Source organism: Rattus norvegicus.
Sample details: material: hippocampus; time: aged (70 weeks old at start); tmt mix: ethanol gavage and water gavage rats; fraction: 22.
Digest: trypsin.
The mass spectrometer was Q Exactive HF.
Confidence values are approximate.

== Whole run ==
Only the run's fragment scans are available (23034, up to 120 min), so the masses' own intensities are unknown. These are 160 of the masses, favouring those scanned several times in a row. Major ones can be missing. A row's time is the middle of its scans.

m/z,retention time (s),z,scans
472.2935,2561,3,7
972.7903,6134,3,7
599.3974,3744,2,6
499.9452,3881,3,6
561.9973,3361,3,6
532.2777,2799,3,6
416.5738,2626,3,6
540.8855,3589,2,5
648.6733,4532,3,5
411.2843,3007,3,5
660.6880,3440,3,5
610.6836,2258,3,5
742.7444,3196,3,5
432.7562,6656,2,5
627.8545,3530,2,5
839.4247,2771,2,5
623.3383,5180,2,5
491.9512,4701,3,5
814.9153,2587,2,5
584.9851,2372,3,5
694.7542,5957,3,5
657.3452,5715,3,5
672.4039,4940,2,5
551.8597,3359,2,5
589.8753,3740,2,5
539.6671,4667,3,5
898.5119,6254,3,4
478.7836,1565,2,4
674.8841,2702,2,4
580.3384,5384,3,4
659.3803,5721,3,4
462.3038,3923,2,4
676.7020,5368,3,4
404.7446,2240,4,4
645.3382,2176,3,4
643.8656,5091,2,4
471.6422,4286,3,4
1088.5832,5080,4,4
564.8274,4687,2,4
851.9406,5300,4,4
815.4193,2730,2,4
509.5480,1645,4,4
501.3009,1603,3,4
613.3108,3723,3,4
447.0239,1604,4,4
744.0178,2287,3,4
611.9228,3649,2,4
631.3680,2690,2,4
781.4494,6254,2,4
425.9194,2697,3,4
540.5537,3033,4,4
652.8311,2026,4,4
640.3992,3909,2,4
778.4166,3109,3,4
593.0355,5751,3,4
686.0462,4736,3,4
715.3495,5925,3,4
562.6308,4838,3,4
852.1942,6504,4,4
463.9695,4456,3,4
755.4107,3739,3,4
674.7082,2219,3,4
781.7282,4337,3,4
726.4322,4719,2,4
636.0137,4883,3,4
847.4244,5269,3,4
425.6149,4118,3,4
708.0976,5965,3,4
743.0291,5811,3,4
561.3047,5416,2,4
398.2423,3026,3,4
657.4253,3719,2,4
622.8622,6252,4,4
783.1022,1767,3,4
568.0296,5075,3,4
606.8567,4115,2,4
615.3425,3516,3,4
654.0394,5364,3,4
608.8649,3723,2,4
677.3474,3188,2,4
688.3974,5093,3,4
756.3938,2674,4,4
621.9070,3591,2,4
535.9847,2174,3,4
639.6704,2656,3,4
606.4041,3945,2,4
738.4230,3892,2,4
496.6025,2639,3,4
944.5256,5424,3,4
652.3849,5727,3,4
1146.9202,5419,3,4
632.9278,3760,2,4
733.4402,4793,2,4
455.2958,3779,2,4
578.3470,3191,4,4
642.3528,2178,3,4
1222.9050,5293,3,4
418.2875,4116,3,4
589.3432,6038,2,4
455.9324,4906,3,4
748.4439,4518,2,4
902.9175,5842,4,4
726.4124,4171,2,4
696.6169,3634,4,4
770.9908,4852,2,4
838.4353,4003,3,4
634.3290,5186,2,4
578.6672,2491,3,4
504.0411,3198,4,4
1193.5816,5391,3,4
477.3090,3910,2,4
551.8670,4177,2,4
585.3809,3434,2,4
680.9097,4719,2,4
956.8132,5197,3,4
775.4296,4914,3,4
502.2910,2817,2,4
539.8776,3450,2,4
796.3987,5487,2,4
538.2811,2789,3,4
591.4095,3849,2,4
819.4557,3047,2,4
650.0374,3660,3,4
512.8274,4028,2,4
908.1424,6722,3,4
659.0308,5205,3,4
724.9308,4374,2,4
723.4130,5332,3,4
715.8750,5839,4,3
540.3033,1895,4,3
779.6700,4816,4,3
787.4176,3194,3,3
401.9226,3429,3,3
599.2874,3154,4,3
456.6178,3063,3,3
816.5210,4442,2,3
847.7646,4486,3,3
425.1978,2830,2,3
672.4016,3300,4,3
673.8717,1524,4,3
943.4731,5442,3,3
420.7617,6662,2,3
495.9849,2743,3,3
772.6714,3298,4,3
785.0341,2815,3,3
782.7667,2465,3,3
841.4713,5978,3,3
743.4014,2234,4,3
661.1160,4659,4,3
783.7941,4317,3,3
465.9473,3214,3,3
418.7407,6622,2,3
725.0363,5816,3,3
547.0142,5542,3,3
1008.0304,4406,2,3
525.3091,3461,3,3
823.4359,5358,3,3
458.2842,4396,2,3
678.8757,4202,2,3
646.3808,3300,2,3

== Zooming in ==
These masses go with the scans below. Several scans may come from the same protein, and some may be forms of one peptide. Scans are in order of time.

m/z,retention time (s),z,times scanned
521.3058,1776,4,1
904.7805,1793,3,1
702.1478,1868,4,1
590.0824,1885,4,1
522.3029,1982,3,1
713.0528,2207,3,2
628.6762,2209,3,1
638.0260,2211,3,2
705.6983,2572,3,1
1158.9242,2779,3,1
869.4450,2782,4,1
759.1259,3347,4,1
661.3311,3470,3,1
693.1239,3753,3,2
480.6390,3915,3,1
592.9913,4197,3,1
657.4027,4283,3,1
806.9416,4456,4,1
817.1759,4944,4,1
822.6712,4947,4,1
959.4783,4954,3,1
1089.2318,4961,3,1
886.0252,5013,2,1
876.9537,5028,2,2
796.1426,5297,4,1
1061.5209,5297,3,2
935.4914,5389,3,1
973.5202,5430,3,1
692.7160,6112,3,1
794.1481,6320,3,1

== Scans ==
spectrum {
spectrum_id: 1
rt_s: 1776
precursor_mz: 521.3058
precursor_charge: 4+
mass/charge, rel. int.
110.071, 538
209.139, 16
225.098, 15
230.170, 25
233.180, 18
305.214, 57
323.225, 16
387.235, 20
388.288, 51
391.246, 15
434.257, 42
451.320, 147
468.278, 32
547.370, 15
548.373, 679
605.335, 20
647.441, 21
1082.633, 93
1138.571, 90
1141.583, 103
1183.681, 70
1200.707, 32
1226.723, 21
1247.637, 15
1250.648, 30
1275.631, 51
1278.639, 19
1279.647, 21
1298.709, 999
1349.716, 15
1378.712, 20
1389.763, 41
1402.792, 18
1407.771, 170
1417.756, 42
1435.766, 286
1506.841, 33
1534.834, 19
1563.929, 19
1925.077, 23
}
Putative IDs: {"[TMTpro]-ETDK[TMTpro]TN[Deamidated]HVPK[TMTpro]": "confident"}
Annotated peaks:
immonium H 110.071
intact tag 305.214
b1 434.257
y1 451.320
y2 548.373
y3 647.441
b4 1082.633
b5 1183.681
b6 1298.709
a7 1407.771
b7-H2O 1417.756
b7 1435.766
a8 1506.841
b8 1534.834

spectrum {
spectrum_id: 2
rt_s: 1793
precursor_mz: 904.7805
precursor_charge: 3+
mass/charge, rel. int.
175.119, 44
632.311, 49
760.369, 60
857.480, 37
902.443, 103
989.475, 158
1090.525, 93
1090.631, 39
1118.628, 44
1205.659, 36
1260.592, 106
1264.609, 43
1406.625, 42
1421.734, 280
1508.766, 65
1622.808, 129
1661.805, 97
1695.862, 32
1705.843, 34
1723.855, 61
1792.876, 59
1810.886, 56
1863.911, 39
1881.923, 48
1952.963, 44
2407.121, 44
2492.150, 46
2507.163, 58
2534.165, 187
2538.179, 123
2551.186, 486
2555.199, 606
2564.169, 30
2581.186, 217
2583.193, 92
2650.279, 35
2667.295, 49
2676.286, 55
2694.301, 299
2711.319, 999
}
Putative IDs: {"[TMTpro]-QRPTSPFSTDSNTSAAQNQSQR": "confident"}
Annotated peaks:
y1 175.119
y5 632.311
y6 760.369
b5-NH3 857.480
y8 902.443
y9 989.475
y10 1090.525
a7 1090.631
b7 1118.628
b8 1205.659
y13 1406.625
b10 1421.734
b11 1508.766
b12 1622.808
a13 1695.862
b13-H2O 1705.843
b13 1723.855
b14-H2O 1792.876
b14 1810.886
b15-H2O 1863.911
b15 1881.923
b16 1952.963

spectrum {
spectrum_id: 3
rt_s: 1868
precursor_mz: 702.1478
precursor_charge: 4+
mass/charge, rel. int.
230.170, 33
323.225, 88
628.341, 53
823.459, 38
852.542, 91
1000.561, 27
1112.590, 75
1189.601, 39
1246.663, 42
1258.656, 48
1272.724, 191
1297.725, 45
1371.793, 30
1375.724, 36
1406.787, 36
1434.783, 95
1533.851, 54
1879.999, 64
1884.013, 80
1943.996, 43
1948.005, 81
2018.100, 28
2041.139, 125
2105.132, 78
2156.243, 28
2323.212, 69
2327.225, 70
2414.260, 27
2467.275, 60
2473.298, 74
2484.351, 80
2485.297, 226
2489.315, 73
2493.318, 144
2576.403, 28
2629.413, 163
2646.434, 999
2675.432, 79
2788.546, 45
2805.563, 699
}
Putative IDs: {"[TMTpro]-ETDK[TMTpro]TNHVPK[TMTpro]DEAGVPR": "fairly confident"}
Annotated peaks:
y6 628.341
y9 1272.724
b6 1297.725
y10 1371.793
a7 1406.787
b7 1434.783
b8 1533.851
y14 2156.243
precursor 2805.563

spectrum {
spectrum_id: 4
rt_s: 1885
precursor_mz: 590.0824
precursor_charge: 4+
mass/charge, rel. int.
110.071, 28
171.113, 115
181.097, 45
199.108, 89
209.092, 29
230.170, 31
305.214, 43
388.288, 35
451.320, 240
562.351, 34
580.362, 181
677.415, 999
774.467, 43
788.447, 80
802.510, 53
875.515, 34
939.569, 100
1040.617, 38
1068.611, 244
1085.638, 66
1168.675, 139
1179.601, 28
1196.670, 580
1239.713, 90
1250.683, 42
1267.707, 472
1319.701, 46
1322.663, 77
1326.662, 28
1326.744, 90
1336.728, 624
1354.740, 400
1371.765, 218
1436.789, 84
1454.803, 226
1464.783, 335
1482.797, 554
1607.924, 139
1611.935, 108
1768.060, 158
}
Putative IDs: {"[TMTpro]-LRVEHEQASQPTPEK[TMTpro]": "confident"}
Annotated peaks:
immonium H 110.071
internal PT-CO 171.113
internal PT-H2O 181.097
internal PT 199.108
intact tag 305.214
y1 451.320
y2-H2O 562.351
y2 580.362
y3 677.415
b4 802.510
y5 875.515
b5 939.569
a6 1040.617
b6 1068.611
a7 1168.675
b7 1196.670
a8 1239.713
b8-NH3 1250.683
b8 1267.707
a9 1326.744
b9-H2O 1336.728
b9 1354.740
a10 1454.803
b10-H2O 1464.783
b10 1482.797

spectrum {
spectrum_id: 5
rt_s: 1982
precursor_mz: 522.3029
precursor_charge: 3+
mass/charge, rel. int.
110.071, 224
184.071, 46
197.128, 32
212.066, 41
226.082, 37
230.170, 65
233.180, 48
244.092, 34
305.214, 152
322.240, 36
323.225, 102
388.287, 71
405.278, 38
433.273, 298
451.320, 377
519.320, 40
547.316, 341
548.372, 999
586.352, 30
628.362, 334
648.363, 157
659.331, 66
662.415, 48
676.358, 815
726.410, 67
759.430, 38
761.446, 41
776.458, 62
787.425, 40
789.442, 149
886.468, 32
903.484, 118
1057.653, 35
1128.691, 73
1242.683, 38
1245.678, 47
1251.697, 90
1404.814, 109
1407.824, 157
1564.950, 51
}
Putative IDs: {"[TMTpro]-QNEINNPK[TMTpro]": "confident"}
Annotated peaks:
internal NE-H2O 226.082
internal NE 244.092
intact tag 305.214
a1 405.278
b1 433.273
y1 451.320
a2 519.320
b2 547.316
y2 548.372
a3 648.363
b3-NH3 659.331
y3 662.415
b3 676.358
y4-NH3 759.430
a4 761.446
y4 776.458
b4 789.442
b5 903.484

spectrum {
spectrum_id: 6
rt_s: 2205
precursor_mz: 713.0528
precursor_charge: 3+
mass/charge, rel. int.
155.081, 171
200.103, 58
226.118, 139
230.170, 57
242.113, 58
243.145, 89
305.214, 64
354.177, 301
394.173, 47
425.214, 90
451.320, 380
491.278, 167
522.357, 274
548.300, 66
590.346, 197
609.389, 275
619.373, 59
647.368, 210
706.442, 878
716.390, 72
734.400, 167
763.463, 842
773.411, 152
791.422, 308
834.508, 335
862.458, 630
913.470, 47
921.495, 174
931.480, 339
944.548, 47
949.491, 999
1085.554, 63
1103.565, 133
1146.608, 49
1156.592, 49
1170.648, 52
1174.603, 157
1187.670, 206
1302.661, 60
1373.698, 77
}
Putative IDs: {"[TMTpro]-GEVGSGASPGAQAGPSAK[TMTpro] isolated at M+1": "fairly confident"}
Annotated peaks:
internal PG 155.081
internal AQ 200.103
internal PGA 226.118
internal SPG 242.113
intact tag 305.214
internal PGAQ 354.177
internal PGAQA 425.214
y1 451.320
b2 491.278
y2 522.357
b3 590.346
y3 609.389
a4 619.373
b4 647.368
y4 706.442
b5-H2O 716.390
b5 734.400
y5 763.463
b6-H2O 773.411
b6 791.422
y6 834.508
b7 862.458
a8 921.495
b8-H2O 931.480
y7-H2O 944.548
b8 949.491
b10-H2O 1085.554
b10 1103.565
a11 1146.608
b11-H2O 1156.592
y10-NH3 1170.648
b11 1174.603
y10 1187.670
b12 1302.661
b13 1373.698

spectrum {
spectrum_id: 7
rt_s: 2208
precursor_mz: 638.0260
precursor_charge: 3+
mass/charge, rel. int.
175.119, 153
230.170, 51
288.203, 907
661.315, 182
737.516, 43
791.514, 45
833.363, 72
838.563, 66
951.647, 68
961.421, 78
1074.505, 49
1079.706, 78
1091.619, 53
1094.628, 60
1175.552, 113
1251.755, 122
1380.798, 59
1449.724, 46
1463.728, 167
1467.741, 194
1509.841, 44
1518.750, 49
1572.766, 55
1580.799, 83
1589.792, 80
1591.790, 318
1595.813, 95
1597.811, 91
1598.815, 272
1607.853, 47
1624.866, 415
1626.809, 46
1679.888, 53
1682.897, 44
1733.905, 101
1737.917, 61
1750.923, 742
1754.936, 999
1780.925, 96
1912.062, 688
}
Putative IDs: {"[TMTpro]-K[TMTpro]TIQGDEEDLR": "confident"}
Annotated peaks:
y1 175.119
y2 288.203
y5 661.315
b1 737.516
y7 833.363
b2 838.563
b3 951.647
y8 961.421
y9 1074.505
b4 1079.706
y10 1175.552
b6 1251.755
b7 1380.798
b8 1509.841
b9-NH3 1607.853
b9 1624.866
precursor 1912.062

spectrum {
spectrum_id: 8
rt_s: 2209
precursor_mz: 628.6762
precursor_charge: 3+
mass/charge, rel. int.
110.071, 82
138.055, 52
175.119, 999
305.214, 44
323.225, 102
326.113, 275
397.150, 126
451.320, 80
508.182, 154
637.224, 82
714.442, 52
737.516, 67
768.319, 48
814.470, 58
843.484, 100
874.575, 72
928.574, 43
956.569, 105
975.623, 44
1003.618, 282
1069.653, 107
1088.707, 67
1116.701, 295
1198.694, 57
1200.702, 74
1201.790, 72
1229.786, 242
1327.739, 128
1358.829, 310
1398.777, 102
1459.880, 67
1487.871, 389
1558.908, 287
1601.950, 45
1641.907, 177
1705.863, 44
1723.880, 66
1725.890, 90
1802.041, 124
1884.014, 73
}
Putative IDs: {"[TMTpro]-K[TMTpro]HELLEEAC[Trioxidation]R": "fairly confident"}
Annotated peaks:
immonium H 110.071
y1 175.119
intact tag 305.214
y2 326.113
y3 397.150
y4-H2O 508.182
y5-H2O 637.224
b1 737.516
y6 768.319
b2 874.575
a3 975.623
b3 1003.618
a4 1088.707
b4 1116.701
a5 1201.790
b5 1229.786
b6 1358.829
a7 1459.880
b7 1487.871
b8 1558.908
precursor 1884.014

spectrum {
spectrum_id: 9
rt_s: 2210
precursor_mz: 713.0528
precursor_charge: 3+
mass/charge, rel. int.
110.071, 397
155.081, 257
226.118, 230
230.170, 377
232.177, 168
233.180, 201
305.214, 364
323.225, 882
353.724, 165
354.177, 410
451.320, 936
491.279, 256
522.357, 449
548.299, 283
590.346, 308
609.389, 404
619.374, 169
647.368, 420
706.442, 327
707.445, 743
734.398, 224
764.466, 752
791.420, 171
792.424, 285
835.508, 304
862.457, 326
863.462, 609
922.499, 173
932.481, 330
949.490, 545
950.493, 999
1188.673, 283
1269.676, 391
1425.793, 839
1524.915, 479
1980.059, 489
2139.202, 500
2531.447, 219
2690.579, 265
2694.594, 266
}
Putative IDs: {"[TMTpro]-GEVGSGASPGAQ[Deamidated]AGPSAK[TMTpro]": "leaning", "[TMTpro]-GEVGSGASPGAQAGPSAK[TMTpro] isolated at M+1": "doubtful"}
Annotated peaks (first sequence):
internal PGA 226.118
intact tag 305.214
y4++ 353.724
y1 451.320
b2 491.279
y2 522.357
b3 590.346
y3 609.389
a4 619.374
b4 647.368
y4 706.442
b5 734.398
b6 791.420
b7 862.457
b8 949.490

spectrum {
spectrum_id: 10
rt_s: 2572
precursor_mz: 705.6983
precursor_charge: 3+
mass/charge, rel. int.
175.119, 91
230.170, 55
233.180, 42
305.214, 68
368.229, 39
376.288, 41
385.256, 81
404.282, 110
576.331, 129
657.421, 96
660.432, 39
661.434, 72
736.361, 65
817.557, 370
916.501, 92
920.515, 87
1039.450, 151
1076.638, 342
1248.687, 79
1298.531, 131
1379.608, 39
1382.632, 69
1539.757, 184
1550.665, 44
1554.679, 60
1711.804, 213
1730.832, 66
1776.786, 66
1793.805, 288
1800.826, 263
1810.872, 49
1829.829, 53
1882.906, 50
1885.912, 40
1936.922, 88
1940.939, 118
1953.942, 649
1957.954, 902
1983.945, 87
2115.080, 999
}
Putative IDs: {"[TMTpro]-VGDC[Carbamidomethyl]MGDSGDK[TMTpro]PLR": "confident"}
Annotated peaks:
y1 175.119
intact tag 305.214
y3-NH3 368.229
a1 376.288
y3 385.256
b1 404.282
b3 576.331
b4 736.361
y4 817.557
b7 1039.450
y7 1076.638
y9 1248.687
b10 1298.531
y11 1539.757
y13 1711.804
b11 1730.832
b12-NH3 1810.872
precursor 2115.080

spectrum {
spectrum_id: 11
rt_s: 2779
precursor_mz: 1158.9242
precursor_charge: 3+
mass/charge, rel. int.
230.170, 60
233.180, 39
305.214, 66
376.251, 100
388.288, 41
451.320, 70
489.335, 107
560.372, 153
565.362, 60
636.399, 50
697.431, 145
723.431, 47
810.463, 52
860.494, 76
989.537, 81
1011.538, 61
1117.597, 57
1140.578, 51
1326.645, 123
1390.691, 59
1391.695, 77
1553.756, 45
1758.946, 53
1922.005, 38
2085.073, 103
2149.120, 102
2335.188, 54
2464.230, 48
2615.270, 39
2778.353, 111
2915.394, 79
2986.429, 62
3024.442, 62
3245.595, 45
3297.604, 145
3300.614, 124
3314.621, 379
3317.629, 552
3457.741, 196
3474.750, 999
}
Putative IDs: {"[TMTpro]-AIAHYEQSADYYK[TMTpro]GEESNSSANK[TMTpro]": "confident"}
Annotated peaks:
intact tag 305.214
b1 376.251
y1 451.320
b2 489.335
b3 560.372
y2 565.362
y3 636.399
b4 697.431
y4 723.431
y5 810.463
b5 860.494
b6 989.537
y7 1011.538
b7 1117.597
y8 1140.578
y10 1326.645
b10 1390.691
b10 isotope 1391.695
b11 1553.756
y11 1758.946
y12 1922.005
y13 2085.073
b13 2149.120
b15 2335.188
b16 2464.230
y18 2615.270
y19 2778.353
y20 2915.394
y21 2986.429
b22 3024.442
precursor 3474.750

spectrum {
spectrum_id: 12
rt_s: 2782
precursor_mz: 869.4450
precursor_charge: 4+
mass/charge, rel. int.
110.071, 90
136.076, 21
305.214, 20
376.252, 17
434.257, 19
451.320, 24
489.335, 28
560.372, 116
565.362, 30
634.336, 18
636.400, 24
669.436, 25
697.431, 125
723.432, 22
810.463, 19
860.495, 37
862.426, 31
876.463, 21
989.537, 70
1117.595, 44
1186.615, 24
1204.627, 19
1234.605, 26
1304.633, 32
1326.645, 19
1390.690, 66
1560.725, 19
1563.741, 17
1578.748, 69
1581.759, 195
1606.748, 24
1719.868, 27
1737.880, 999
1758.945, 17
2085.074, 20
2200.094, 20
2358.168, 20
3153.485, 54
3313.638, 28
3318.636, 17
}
The same neutral mass as scan 11, at another charge and at about the same time. The peaks in common include that scan's y1, y2, y3, y4, y5, y10, y11 and y13.
Putative IDs: {"[TMTpro]-AIAHYEQSADYYK[TMTpro]GEESNSSANK[TMTpro]": "confident"}
Annotated peaks:
immonium H 110.071
immonium Y 136.076
intact tag 305.214
b1 376.252
y1 451.320
b2 489.335
b3 560.372
y2 565.362
y3 636.400
a4 669.436
b4 697.431
y4 723.432
y5 810.463
b5 860.495
b6 989.537
b7 1117.595
b8-H2O 1186.615
b8 1204.627
y17-H2O++ 1234.605
y10 1326.645
b10 1390.690
precursor++ 1737.880
y11 1758.945
y13 2085.074
y14 2200.094
y16 2358.168

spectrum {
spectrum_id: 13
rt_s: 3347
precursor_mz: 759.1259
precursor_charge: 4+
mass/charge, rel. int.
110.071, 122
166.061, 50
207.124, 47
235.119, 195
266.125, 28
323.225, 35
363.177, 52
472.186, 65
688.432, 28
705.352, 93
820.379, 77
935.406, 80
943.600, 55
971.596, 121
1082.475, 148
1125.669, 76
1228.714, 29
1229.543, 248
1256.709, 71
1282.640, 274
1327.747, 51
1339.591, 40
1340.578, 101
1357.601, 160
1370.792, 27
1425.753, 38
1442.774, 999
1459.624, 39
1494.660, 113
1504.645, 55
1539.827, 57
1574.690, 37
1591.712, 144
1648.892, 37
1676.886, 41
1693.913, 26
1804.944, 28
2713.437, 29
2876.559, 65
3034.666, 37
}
Putative IDs: {"[TMTpro]-RVPVSQPGMADPHQFFDDTSSAPSR": "confident"}
Annotated peaks:
immonium H 110.071
internal PH-CO 207.124
internal PH 235.119
internal HQ 266.125
internal PHQ 363.177
internal PGMAD 472.186
y7 705.352
y8 820.379
y9 935.406
a6 943.600
b6 971.596
y10 1082.475
b8 1125.669
a9 1228.714
y11 1229.543
b9 1256.709
b10 1327.747
y12-H2O 1339.591
y12-NH3 1340.578
y12 1357.601
b11-NH3 1425.753
b11 1442.774
y13 1494.660
b12 1539.827
y14-NH3 1574.690
y14 1591.712
a13 1648.892
b13 1676.886
b14 1804.944

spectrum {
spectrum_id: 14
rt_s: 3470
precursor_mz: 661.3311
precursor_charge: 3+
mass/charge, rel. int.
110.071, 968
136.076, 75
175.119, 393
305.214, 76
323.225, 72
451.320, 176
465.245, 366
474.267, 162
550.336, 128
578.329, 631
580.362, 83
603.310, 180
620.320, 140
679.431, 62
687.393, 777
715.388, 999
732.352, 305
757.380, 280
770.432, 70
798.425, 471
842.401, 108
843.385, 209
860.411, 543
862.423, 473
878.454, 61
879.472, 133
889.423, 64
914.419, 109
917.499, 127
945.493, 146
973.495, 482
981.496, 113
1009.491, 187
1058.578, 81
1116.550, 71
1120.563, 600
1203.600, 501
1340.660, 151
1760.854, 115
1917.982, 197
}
Putative IDs: {"[TMTpro]-C[Carbamidomethyl]LHM[Oxidation]FLQEEAIDR": "confident"}
Annotated peaks:
immonium H 110.071
y1 175.119
intact tag 305.214
b1 465.245
y4 474.267
a2 550.336
b2 578.329
y5 603.310
a3 687.393
b3 715.388
y6 732.352
b4-CH4SO 798.425
y7-H2O 842.401
y7-NH3 843.385
y7 860.411
b4 862.423
b5-CH4SO 945.493
y8 973.495
a5 981.496
b5 1009.491
b6-CH4SO 1058.578
y9 1120.563
y10-CH4SO 1203.600
y11-CH4SO 1340.660

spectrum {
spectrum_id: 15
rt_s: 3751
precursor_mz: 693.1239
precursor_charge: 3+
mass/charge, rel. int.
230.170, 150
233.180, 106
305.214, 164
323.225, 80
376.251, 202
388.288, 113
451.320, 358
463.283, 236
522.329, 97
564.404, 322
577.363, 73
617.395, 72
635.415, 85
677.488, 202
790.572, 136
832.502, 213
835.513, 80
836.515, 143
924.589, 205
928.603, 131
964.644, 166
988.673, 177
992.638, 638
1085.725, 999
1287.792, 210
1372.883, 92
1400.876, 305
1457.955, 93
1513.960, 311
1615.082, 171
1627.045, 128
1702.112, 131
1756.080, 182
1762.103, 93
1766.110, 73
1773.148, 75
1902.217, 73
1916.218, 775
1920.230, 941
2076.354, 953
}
Putative IDs: {"[TMTpro]-ASPK[TMTpro]PPTLIIK[TMTpro]": "confident"}
Annotated peaks:
intact tag 305.214
b1 376.251
y1 451.320
b2 463.283
internal PPTLI 522.329
y2 564.404
internal SPK[TMTpro] 617.395
internal PPTLII 635.415
y3 677.488
y4 790.572
a4 964.644
y6 988.673
b4 992.638
y7 1085.725
b7 1287.792
a8 1372.883
b8 1400.876
b9 1513.960
y9 1615.082
b10 1627.045
y10 1702.112

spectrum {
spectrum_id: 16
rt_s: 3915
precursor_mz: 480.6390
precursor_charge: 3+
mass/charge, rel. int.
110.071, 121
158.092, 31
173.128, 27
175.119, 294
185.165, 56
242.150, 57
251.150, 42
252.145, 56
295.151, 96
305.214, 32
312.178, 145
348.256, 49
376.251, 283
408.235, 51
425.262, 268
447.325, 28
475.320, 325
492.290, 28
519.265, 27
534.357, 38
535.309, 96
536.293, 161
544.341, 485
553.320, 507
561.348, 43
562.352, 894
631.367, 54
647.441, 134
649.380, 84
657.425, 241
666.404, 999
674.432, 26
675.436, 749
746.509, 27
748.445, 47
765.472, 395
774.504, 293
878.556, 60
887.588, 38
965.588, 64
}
Putative IDs: {"[TMTpro]-AVSLVLQLHR": "confident"}
Annotated peaks:
immonium H 110.071
y1-NH3 158.092
y1 175.119
internal LQ 242.150
internal LH 251.150
y2-NH3 295.151
intact tag 305.214
y2 312.178
a1 348.256
b1 376.251
y3-NH3 408.235
y3 425.262
a2 447.325
b2 475.320
internal LQLH 492.290
a3 534.357
y4-H2O 535.309
y4-NH3 536.293
b3-H2O 544.341
y4 553.320
b3 562.352
a4 647.441
y5-NH3 649.380
b4-H2O 657.425
y5 666.404
b4 675.436
a5 746.509
y6-NH3 748.445
y6 765.472
b5 774.504
y7 878.556
b6 887.588
y8 965.588

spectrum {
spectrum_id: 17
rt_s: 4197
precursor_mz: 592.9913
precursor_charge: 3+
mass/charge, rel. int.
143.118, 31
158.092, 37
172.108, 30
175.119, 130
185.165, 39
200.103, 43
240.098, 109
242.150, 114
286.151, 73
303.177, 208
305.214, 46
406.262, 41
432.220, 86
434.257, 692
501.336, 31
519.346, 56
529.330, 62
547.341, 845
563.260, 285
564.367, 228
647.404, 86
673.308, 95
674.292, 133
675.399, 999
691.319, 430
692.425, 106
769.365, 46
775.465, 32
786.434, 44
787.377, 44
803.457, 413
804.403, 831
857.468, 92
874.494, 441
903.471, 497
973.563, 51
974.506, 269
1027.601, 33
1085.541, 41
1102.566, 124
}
Putative IDs: {"[TMTpro]-ELQQAVLQMEQR": "confident"}
Annotated peaks:
y1-NH3 158.092
internal QA-CO 172.108
y1 175.119
internal QA 200.103
internal LQ 242.150
y2-NH3 286.151
y2 303.177
intact tag 305.214
a1 406.262
y3 432.220
b1 434.257
a2 519.346
b2-H2O 529.330
b2 547.341
y4 563.260
a3 647.404
y5-H2O 673.308
y5-NH3 674.292
b3 675.399
y5 691.319
a4 775.465
b4-NH3 786.434
y6-NH3 787.377
b4 803.457
y6 804.403
b5-NH3 857.468
b5 874.494
y7 903.471
b6 973.563
y8 974.506
y9-NH3 1085.541
y9 1102.566

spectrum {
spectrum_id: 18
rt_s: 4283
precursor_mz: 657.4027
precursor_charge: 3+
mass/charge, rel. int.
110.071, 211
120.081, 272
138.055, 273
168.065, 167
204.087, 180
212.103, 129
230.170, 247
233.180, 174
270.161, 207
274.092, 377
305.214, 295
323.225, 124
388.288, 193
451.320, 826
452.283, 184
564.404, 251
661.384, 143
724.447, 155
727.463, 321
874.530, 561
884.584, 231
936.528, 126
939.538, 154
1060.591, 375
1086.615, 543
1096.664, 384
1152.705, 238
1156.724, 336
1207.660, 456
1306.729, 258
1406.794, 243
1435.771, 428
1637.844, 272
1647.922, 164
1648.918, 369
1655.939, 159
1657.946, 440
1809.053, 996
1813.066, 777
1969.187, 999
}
Putative IDs: {"[TMTpro]-FK[TMTpro]PDFYLK[TMTpro]": "confident"}
Annotated peaks:
immonium F 120.081
intact tag 305.214
y1 451.320
b1 452.283
y2 564.404
y3 727.463
y4 874.530
b2 884.584
y6 1086.615
b4 1096.664
b6 1406.794

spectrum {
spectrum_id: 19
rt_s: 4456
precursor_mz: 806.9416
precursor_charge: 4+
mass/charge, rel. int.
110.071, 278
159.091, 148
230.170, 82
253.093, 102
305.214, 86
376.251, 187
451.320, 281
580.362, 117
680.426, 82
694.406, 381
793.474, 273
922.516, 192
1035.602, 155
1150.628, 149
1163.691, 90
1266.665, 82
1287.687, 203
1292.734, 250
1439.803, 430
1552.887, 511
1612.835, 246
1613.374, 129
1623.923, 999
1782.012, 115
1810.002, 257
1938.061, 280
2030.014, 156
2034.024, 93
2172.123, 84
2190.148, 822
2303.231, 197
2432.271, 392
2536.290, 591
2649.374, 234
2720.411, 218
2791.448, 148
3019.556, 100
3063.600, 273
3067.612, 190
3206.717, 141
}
Putative IDs: {"[TMTpro]-APEK[TMTpro]EEFLAWQHDLEVNEK[TMTpro]": "confident"}
Annotated peaks:
immonium H 110.071
immonium W 159.091
internal HD 253.093
intact tag 305.214
b1 376.251
y1 451.320
y2 580.362
y3 694.406
y4 793.474
y5 922.516
y6 1035.602
y7 1150.628
b5 1163.691
y8 1287.687
b6 1292.734
b7 1439.803
b8 1552.887
b9 1623.923
a10 1782.012
b10 1810.002
b11 1938.061
b13-H2O 2172.123
b13 2190.148
b14 2303.231
b15 2432.271

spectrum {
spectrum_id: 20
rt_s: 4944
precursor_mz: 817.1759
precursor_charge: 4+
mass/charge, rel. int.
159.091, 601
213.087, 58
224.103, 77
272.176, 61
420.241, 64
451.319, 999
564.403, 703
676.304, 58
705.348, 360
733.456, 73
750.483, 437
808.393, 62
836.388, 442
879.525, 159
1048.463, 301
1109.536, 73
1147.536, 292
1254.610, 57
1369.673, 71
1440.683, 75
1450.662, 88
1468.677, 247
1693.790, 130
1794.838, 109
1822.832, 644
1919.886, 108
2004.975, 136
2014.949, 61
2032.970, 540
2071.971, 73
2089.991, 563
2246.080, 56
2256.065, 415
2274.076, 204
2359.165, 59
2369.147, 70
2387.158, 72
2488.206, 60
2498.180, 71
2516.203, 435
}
Putative IDs: {"[TMTpro]-DNGNMPDVPSHPQEPLGPSLEWLK[TMTpro]": "tentative", "[TMTpro]-DNGNMPDVPSHPQEPLGPSLEWIK[TMTpro]": "tentative"}
Annotated peaks (first sequence):
immonium W 159.091
internal PD 213.087
b1 420.241
y1 451.319
y2 564.403
internal PSHPQE 676.304
b4 705.348
y3-NH3 733.456
y3 750.483
a5 808.393
b5 836.388
y4 879.525
b7 1048.463
b8 1147.536
a11 1440.683
b11-H2O 1450.662
b11 1468.677
b13 1693.790
a14 1794.838
b14 1822.832
b15 1919.886
a16 2004.975
b16-H2O 2014.949
b16 2032.970
b17-H2O 2071.971
b17 2089.991
a19 2246.080
b19-H2O 2256.065
b19 2274.076
a20 2359.165
b20-H2O 2369.147
b20 2387.158
a21 2488.206
b21-H2O 2498.180
b21 2516.203

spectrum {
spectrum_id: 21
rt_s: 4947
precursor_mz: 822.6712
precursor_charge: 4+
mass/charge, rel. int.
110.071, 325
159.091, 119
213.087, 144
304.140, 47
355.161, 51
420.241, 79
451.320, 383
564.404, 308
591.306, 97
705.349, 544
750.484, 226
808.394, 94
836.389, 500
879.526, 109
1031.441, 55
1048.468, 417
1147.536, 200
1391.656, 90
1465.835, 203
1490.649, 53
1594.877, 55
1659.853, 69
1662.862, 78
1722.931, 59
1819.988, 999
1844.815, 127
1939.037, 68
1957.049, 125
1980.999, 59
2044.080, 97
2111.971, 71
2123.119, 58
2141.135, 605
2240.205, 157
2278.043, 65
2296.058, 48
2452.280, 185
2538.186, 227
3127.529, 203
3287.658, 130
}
Putative IDs: {"[TMTpro]-DNGNMPDVPSHPQEPLGPSLEWLK[TMTpro], carrying a sodium ion in place of a proton (+21.982 Da) at an undetermined site": "tentative", "[TMTpro]-DNGNMPDVPSHPQEPLGPSLEWIK[TMTpro] and a sodium ion in place of a proton (+21.982 Da), position not fixed by the fragments": "tentative"}
Annotated peaks (first sequence):
immonium H 110.071
immonium W 159.091
internal PD 213.087
b1 420.241
y1 451.320
y2 564.404
b3 591.306
b4 705.349
y3 750.484
a5 808.394
b5 836.389
y4 879.526
b7-NH3 1031.441
b7 1048.468
b8 1147.536
y11 1594.877
y12 1722.931
y13 1819.988
b14 1844.815
y14-H2O 1939.037
y14 1957.049
y15 2044.080
b17 2111.971
y16-H2O 2123.119
y16 2141.135
y17 2240.205
b19-H2O 2278.043
b19 2296.058
y19 2452.280
b21 2538.186
precursor 3287.658

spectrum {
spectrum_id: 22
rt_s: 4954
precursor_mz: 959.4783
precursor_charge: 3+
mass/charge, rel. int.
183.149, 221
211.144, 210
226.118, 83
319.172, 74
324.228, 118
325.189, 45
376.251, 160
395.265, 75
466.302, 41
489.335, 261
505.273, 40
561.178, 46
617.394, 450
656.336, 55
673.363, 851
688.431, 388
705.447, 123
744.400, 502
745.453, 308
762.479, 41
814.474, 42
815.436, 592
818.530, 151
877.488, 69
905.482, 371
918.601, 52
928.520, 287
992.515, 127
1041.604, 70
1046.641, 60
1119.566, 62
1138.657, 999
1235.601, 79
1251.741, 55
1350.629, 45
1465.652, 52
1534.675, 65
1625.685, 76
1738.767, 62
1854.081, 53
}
Putative IDs: {"[TMTpro]-AIQAGC[Carbamidomethyl]SQDDDC[Carbamidomethyl]LPLLAAPASVSGR": "confident"}
Annotated peaks:
internal LP-CO 183.149
internal LP 211.144
y3 319.172
internal LPL 324.228
b1 376.251
internal PLLA 395.265
internal PLLAA 466.302
b2 489.335
y5 505.273
b3 617.394
y7-NH3 656.336
y7 673.363
b4 688.431
y8 744.400
b5 745.453
y9 815.436
a6 877.488
b6 905.482
y10 928.520
b7 992.515
y11 1041.604
y12 1138.657
b9 1235.601
y13 1251.741
b10 1350.629
b11 1465.652
b12 1625.685
b13 1738.767

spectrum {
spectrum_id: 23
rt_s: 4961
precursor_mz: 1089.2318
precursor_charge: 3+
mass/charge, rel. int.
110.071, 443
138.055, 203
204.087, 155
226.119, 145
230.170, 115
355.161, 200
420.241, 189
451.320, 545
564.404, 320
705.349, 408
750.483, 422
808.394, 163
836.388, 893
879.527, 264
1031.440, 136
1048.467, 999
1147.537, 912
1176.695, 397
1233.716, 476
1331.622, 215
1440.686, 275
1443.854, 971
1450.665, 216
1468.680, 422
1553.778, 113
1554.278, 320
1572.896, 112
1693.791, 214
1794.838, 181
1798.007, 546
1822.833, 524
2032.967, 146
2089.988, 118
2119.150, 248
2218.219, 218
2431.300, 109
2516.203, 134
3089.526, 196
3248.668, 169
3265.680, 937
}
Putative IDs: {"[TMTpro]-DNGNMPDVPSHPQEPLGPSLEWLK[TMTpro]": "tentative", "[TMTpro]-DNGNMPDVPSHPQEPLGPSLEWIK[TMTpro]": "tentative"}
Annotated peaks (first sequence):
immonium H 110.071
internal PQ 226.119
internal PQE 355.161
b1 420.241
y1 451.320
y2 564.404
b4 705.349
y3 750.483
a5 808.394
b5 836.388
y4 879.527
b7-NH3 1031.440
b7 1048.467
b8 1147.537
y7 1176.695
y8 1233.716
b10 1331.622
a11 1440.686
y10 1443.854
b11-H2O 1450.665
b11 1468.680
y11 1572.896
b13 1693.791
a14 1794.838
y13 1798.007
b14 1822.833
b16 2032.967
b17 2089.988
y16 2119.150
y17 2218.219
b21 2516.203
precursor 3265.680

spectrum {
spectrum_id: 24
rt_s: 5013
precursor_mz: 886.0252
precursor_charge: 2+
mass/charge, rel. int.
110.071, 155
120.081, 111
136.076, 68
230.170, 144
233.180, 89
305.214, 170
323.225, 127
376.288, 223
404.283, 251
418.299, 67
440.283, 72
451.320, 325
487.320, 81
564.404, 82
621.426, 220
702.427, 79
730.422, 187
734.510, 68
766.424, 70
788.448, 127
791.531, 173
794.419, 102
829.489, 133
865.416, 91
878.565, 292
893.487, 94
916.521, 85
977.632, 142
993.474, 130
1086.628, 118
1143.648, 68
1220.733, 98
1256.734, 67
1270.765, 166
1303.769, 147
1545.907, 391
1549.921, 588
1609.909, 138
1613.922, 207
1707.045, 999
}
Putative IDs: {"[TMTpro]-VM[Oxidation]GWVSGLGLK[TMTpro]": "confident"}
Annotated peaks:
intact tag 305.214
a1 376.288
b1 404.283
y1 451.320
b2-CH4SO 487.320
y2 564.404
y3 621.426
b4-CH4SO 730.422
y4 734.510
a4 766.424
y5 791.531
b4 794.419
b5-CH4SO 829.489
y6 878.565
b5 893.487
b6-CH4SO 916.521
y7 977.632
b8-CH4SO 1086.628
b9-CH4SO 1143.648
y9 1220.733
b10-CH4SO 1256.734
y10-CH4SO 1303.769

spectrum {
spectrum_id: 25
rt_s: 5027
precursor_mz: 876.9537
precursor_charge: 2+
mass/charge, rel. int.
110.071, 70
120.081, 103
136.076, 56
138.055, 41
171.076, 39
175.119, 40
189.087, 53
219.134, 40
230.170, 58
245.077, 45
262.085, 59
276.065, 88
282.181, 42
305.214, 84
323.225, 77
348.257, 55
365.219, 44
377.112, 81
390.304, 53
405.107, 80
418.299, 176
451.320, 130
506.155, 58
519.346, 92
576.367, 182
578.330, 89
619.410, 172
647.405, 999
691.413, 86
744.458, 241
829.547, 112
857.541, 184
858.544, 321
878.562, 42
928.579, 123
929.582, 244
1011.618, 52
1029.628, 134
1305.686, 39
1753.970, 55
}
Putative IDs: {"[TMTpro]-LTGAPLATC[Carbamidomethyl]DETSI": "confident"}
Annotated peaks:
internal TS-H2O 171.076
internal TS 189.087
y2 219.134
internal DE 245.077
internal TC[Carbamidomethyl] 262.085
internal C[Carbamidomethyl]D 276.065
internal APL 282.181
intact tag 305.214
internal TC[Carbamidomethyl]D 377.112
a1 390.304
internal C[Carbamidomethyl]DE 405.107
b1 418.299
internal TC[Carbamidomethyl]DE 506.155
b2 519.346
b3 576.367
a4 619.410
b4 647.405
b5 744.458
a6 829.547
b6 857.541
b7 928.579
b8-H2O 1011.618
b8 1029.628

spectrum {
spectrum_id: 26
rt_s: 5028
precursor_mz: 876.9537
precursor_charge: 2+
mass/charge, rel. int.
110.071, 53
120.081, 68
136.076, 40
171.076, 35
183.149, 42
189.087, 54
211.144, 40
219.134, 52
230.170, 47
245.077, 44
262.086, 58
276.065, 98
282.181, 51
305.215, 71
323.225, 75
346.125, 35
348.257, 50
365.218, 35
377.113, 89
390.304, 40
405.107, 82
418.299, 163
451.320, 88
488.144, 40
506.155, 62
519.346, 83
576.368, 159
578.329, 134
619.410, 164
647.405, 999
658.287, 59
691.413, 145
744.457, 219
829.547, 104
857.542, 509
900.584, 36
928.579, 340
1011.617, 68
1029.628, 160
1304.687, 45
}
Same precursor as scan 25 and at about the same time. The peaks in common include that scan's b2, b3, b4, b5, b6, b7, b8 and y2.
Putative IDs: {"[TMTpro]-LTGAPLATC[Carbamidomethyl]DETSI": "confident"}
Annotated peaks:
internal TS-H2O 171.076
internal PL-CO 183.149
internal TS 189.087
internal PL 211.144
y2 219.134
internal DE 245.077
internal TC[Carbamidomethyl] 262.086
internal C[Carbamidomethyl]D 276.065
internal APL 282.181
intact tag 305.215
internal DET 346.125
internal TC[Carbamidomethyl]D 377.113
a1 390.304
internal C[Carbamidomethyl]DE 405.107
b1 418.299
internal TC[Carbamidomethyl]DE 506.155
b2 519.346
b3 576.368
a4 619.410
b4 647.405
internal PLATC[Carbamidomethyl]D 658.287
b5 744.457
a6 829.547
b6 857.542
a7 900.584
b7 928.579
b8-H2O 1011.617
b8 1029.628
b10 1304.687

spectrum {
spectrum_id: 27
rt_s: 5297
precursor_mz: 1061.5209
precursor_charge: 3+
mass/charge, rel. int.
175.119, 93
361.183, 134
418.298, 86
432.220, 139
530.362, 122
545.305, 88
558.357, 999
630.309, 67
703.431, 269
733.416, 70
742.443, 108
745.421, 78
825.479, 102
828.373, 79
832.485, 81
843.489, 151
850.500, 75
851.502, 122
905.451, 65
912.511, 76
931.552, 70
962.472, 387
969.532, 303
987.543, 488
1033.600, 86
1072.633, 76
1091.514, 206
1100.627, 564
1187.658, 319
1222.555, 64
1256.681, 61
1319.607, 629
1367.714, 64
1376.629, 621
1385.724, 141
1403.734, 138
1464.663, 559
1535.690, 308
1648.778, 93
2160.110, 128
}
Putative IDs: {"[TMTpro]-GPVPSTSGISSEMLASGPMEGC[Carbamidomethyl]SLLAGER isolated at M+1": "confident"}
Annotated peaks:
y1 175.119
y3 361.183
y4 432.220
a3 530.362
y5 545.305
b3 558.357
b5 742.443
y7 745.421
b6-H2O 825.479
b6 843.489
y8 905.451
b7-H2O 912.511
y9 962.472
b8-H2O 969.532
b8 987.543
a9 1072.633
y10 1091.514
b9 1100.627
b10 1187.658
y11 1222.555
b11-H2O 1256.681
y12 1319.607
y13 1376.629
b12-H2O 1385.724
b12 1403.734

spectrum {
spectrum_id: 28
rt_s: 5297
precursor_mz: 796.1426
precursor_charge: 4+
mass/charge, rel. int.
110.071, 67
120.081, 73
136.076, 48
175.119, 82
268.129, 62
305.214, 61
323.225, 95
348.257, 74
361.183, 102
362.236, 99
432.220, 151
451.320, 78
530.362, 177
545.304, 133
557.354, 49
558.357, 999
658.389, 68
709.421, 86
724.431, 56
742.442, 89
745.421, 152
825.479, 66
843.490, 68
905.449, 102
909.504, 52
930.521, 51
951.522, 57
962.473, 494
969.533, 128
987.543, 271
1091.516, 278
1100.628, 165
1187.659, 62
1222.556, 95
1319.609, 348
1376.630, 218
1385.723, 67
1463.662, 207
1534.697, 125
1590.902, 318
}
Putative IDs: {"[TMTpro]-GPVPSTSGISSEMLASGPMEGC[Carbamidomethyl]SLLAGER": "confident"}
Annotated peaks:
y1 175.119
intact tag 305.214
y3 361.183
b1 362.236
y4 432.220
a3 530.362
y5 545.304
b3 558.357
y6 658.389
b5-H2O 724.431
b5 742.442
y7 745.421
b6-H2O 825.479
b6 843.490
y8 905.449
b7 930.521
y9 962.473
b8-H2O 969.533
b8 987.543
y10 1091.516
b9 1100.628
b10 1187.659
y11 1222.556
y12 1319.609
y13 1376.630
b12-H2O 1385.723
y14 1463.662
y15 1534.697

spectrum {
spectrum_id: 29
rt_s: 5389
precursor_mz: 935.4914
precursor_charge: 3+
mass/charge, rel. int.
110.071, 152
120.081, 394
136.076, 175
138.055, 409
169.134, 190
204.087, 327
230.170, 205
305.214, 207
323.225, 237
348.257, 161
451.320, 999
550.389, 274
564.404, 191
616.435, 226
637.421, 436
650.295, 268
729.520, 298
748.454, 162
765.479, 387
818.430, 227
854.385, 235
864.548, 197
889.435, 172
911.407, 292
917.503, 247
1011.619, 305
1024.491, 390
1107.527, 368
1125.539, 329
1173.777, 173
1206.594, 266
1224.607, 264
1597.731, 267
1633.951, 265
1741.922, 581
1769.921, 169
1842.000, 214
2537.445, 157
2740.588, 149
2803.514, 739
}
Putative IDs: {"[TMTpro]-DDNGFGLTVSGDNPVFVQSVK[TMTpro] isolated at M+1": "fairly confident"}
Annotated peaks:
immonium F 120.081
intact tag 305.214
y1 451.320
y2 550.389
y3 637.421
y4-NH3 748.454
y4 765.479
y5 864.548
y6 1011.619
b8-NH3 1107.527
b9-NH3 1206.594

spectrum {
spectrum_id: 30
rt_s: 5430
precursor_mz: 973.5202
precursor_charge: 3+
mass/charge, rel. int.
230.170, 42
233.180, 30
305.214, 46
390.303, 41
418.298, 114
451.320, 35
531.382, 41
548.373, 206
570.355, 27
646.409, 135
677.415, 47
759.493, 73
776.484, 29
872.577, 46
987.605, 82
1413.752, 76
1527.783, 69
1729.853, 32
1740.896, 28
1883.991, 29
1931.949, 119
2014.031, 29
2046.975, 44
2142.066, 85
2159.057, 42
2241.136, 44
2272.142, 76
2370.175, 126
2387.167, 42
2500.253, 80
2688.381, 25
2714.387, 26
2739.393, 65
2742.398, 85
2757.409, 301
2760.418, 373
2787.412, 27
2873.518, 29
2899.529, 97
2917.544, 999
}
Putative IDs: no confident match

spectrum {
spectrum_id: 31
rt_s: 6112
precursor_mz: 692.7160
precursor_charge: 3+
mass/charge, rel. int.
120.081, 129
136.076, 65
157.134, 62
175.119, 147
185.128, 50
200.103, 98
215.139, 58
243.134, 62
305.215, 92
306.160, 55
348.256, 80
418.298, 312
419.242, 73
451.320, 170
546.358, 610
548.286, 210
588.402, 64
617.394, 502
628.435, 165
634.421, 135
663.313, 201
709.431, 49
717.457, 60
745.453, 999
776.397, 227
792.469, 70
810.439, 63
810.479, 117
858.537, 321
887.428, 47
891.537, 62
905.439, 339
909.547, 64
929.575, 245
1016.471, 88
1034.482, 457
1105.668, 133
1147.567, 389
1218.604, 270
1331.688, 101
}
Putative IDs: {"[TMTpro]-IQAQLALEELDEIMR": "confident"}
Annotated peaks:
internal LA-CO 157.134
y1 175.119
internal LA 185.128
internal QA 200.103
internal LE-CO 215.139
internal LE 243.134
intact tag 305.215
y2 306.160
b1 418.298
y3 419.242
b2 546.358
y4 548.286
b3 617.394
y5 663.313
a4 717.457
b4 745.453
y6 776.397
b5 858.537
y7-H2O 887.428
y7 905.439
b6 929.575
y8-H2O 1016.471
y8 1034.482
y9 1147.567
y10 1218.604
y11 1331.688

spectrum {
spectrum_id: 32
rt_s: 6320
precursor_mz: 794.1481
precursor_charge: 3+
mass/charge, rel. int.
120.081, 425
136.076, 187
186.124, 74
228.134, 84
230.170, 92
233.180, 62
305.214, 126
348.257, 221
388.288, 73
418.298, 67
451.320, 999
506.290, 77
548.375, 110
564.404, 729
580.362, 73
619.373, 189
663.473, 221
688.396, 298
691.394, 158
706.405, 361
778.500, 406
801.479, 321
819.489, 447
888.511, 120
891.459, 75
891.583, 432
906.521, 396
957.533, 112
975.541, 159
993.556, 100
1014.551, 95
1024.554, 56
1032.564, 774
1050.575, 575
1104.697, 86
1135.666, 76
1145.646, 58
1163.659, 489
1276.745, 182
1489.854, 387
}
Putative IDs: {"[TMTpro]-SNLSLSSGLLNVLDVLK[TMTpro]": "confident"}
Annotated peaks:
internal NL 228.134
intact tag 305.214
y1 451.320
b2 506.290
y2 564.404
b3 619.373
y3 663.473
b4-H2O 688.396
b4 706.405
y4 778.500
b5-H2O 801.479
b5 819.489
b6-H2O 888.511
y5 891.583
b6 906.521
b7-H2O 975.541
b7 993.556
b8-H2O 1032.564
b8 1050.575
y7 1104.697
a9 1135.666
b9-H2O 1145.646
b9 1163.659
b10 1276.745
b12 1489.854

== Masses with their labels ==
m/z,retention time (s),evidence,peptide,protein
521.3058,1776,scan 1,[TMTpro]-ETDK[TMTpro]TN[Deamidated]HVPK[TMTpro],Ppfia3
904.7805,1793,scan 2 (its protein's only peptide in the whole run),[TMTpro]-QRPTSPFSTDSNTSAAQNQSQR,Robo2 (rests on one peptide)
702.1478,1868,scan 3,[TMTpro]-ETDK[TMTpro]TNHVPK[TMTpro]DEAGVPR,Ppfia3
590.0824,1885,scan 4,[TMTpro]-LRVEHEQASQPTPEK[TMTpro],Dtna
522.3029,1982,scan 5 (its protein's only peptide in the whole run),[TMTpro]-QNEINNPK[TMTpro],Sf3a1 (rests on one peptide)
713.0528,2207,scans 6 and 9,[TMTpro]-GEVGSGASPGAQAGPSAK[TMTpro] isolated at M+1,Usp19
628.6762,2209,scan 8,[TMTpro]-K[TMTpro]HELLEEAC[Trioxidation]R,Ppfia3
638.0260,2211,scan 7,[TMTpro]-K[TMTpro]TIQGDEEDLR,Napa
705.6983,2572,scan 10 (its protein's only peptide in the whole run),[TMTpro]-VGDC[Carbamidomethyl]MGDSGDK[TMTpro]PLR,Slc20a1 (rests on one peptide)
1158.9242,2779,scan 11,[TMTpro]-AIAHYEQSADYYK[TMTpro]GEESNSSANK[TMTpro],Napa
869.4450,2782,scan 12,[TMTpro]-AIAHYEQSADYYK[TMTpro]GEESNSSANK[TMTpro],Napa
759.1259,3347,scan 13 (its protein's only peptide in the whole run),[TMTpro]-RVPVSQPGMADPHQFFDDTSSAPSR,Yif1b (rests on one peptide)
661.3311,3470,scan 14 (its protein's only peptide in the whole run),[TMTpro]-C[Carbamidomethyl]LHM[Oxidation]FLQEEAIDR,"RCG36369, isoform CRA_b (A6IQ98) (rests on one peptide)"
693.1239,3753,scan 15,[TMTpro]-ASPK[TMTpro]PPTLIIK[TMTpro],Dlgap3
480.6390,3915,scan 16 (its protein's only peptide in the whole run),[TMTpro]-AVSLVLQLHR,Acbd6 (rests on one peptide)
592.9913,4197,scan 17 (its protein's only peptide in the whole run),[TMTpro]-ELQQAVLQMEQR,Nucb1 (rests on one peptide)
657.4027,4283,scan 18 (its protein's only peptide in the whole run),[TMTpro]-FK[TMTpro]PDFYLK[TMTpro],Glyr1 (rests on one peptide)
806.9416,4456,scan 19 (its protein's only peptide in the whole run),[TMTpro]-APEK[TMTpro]EEFLAWQHDLEVNEK[TMTpro],Prkab1 (rests on one peptide)
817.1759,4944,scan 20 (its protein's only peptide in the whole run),[TMTpro]-DNGNMPDVPSHPQEPLGPSLEWLK[TMTpro] (I or L uncertain),Ndufa3 (rests on one peptide)
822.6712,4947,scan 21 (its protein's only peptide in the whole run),[TMTpro]-DNGNMPDVPSHPQEPLGPSLEWLK[TMTpro] with a sodium ion in place of a proton (+21.982 Da); the site is not settled (I or L uncertain),Ndufa3 (rests on one peptide)
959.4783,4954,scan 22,[TMTpro]-AIQAGC[Carbamidomethyl]SQDDDC[Carbamidomethyl]LPLLAAPASVSGR,Dlgap3
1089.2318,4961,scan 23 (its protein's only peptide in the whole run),[TMTpro]-DNGNMPDVPSHPQEPLGPSLEWLK[TMTpro] (I or L uncertain),Ndufa3 (rests on one peptide)
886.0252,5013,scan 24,[TMTpro]-VM[Oxidation]GWVSGLGLK[TMTpro],Ppfia3
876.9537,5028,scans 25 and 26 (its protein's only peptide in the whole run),[TMTpro]-LTGAPLATC[Carbamidomethyl]DETSI,Sema4f (rests on one peptide)
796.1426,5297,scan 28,[TMTpro]-GPVPSTSGISSEMLASGPMEGC[Carbamidomethyl]SLLAGER,Usp19
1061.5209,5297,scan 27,[TMTpro]-GPVPSTSGISSEMLASGPMEGC[Carbamidomethyl]SLLAGER isolated at M+1,Usp19
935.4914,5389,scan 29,[TMTpro]-DDNGFGLTVSGDNPVFVQSVK[TMTpro] isolated at M+1,-
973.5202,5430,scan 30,unlabelled,-
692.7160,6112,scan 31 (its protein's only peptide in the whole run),[TMTpro]-IQAQLALEELDEIMR,Tango6 (rests on one peptide)
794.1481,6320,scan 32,[TMTpro]-SNLSLSSGLLNVLDVLK[TMTpro],Gda

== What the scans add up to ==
- Scans 1, 3, 8 and 24: 4 peptides of Liprin-alpha-3 (Ppfia3, Q91Z79). These scans cover residues 686-702, 819-828 and 1044-1054 of its 1192 residues.
- Scans 6, 9, 27 and 28: 2 peptides of Ubiquitin carboxyl-terminal hydrolase 19 (Usp19, Q6J1Y9). These scans cover residues 190-207 and 975-1003 of its 1357 residues.
- Scans 7, 11 and 12: 2 peptides of Alpha-soluble NSF attachment protein (Napa, P54921). These scans cover residues 141-163 and 285-295 of its 295 residues.
- Scans 15 and 22: 2 peptides of Disks large-associated protein 3 (Dlgap3, P97838). These scans cover residues 504-528 and 602-612 of its 977 residues.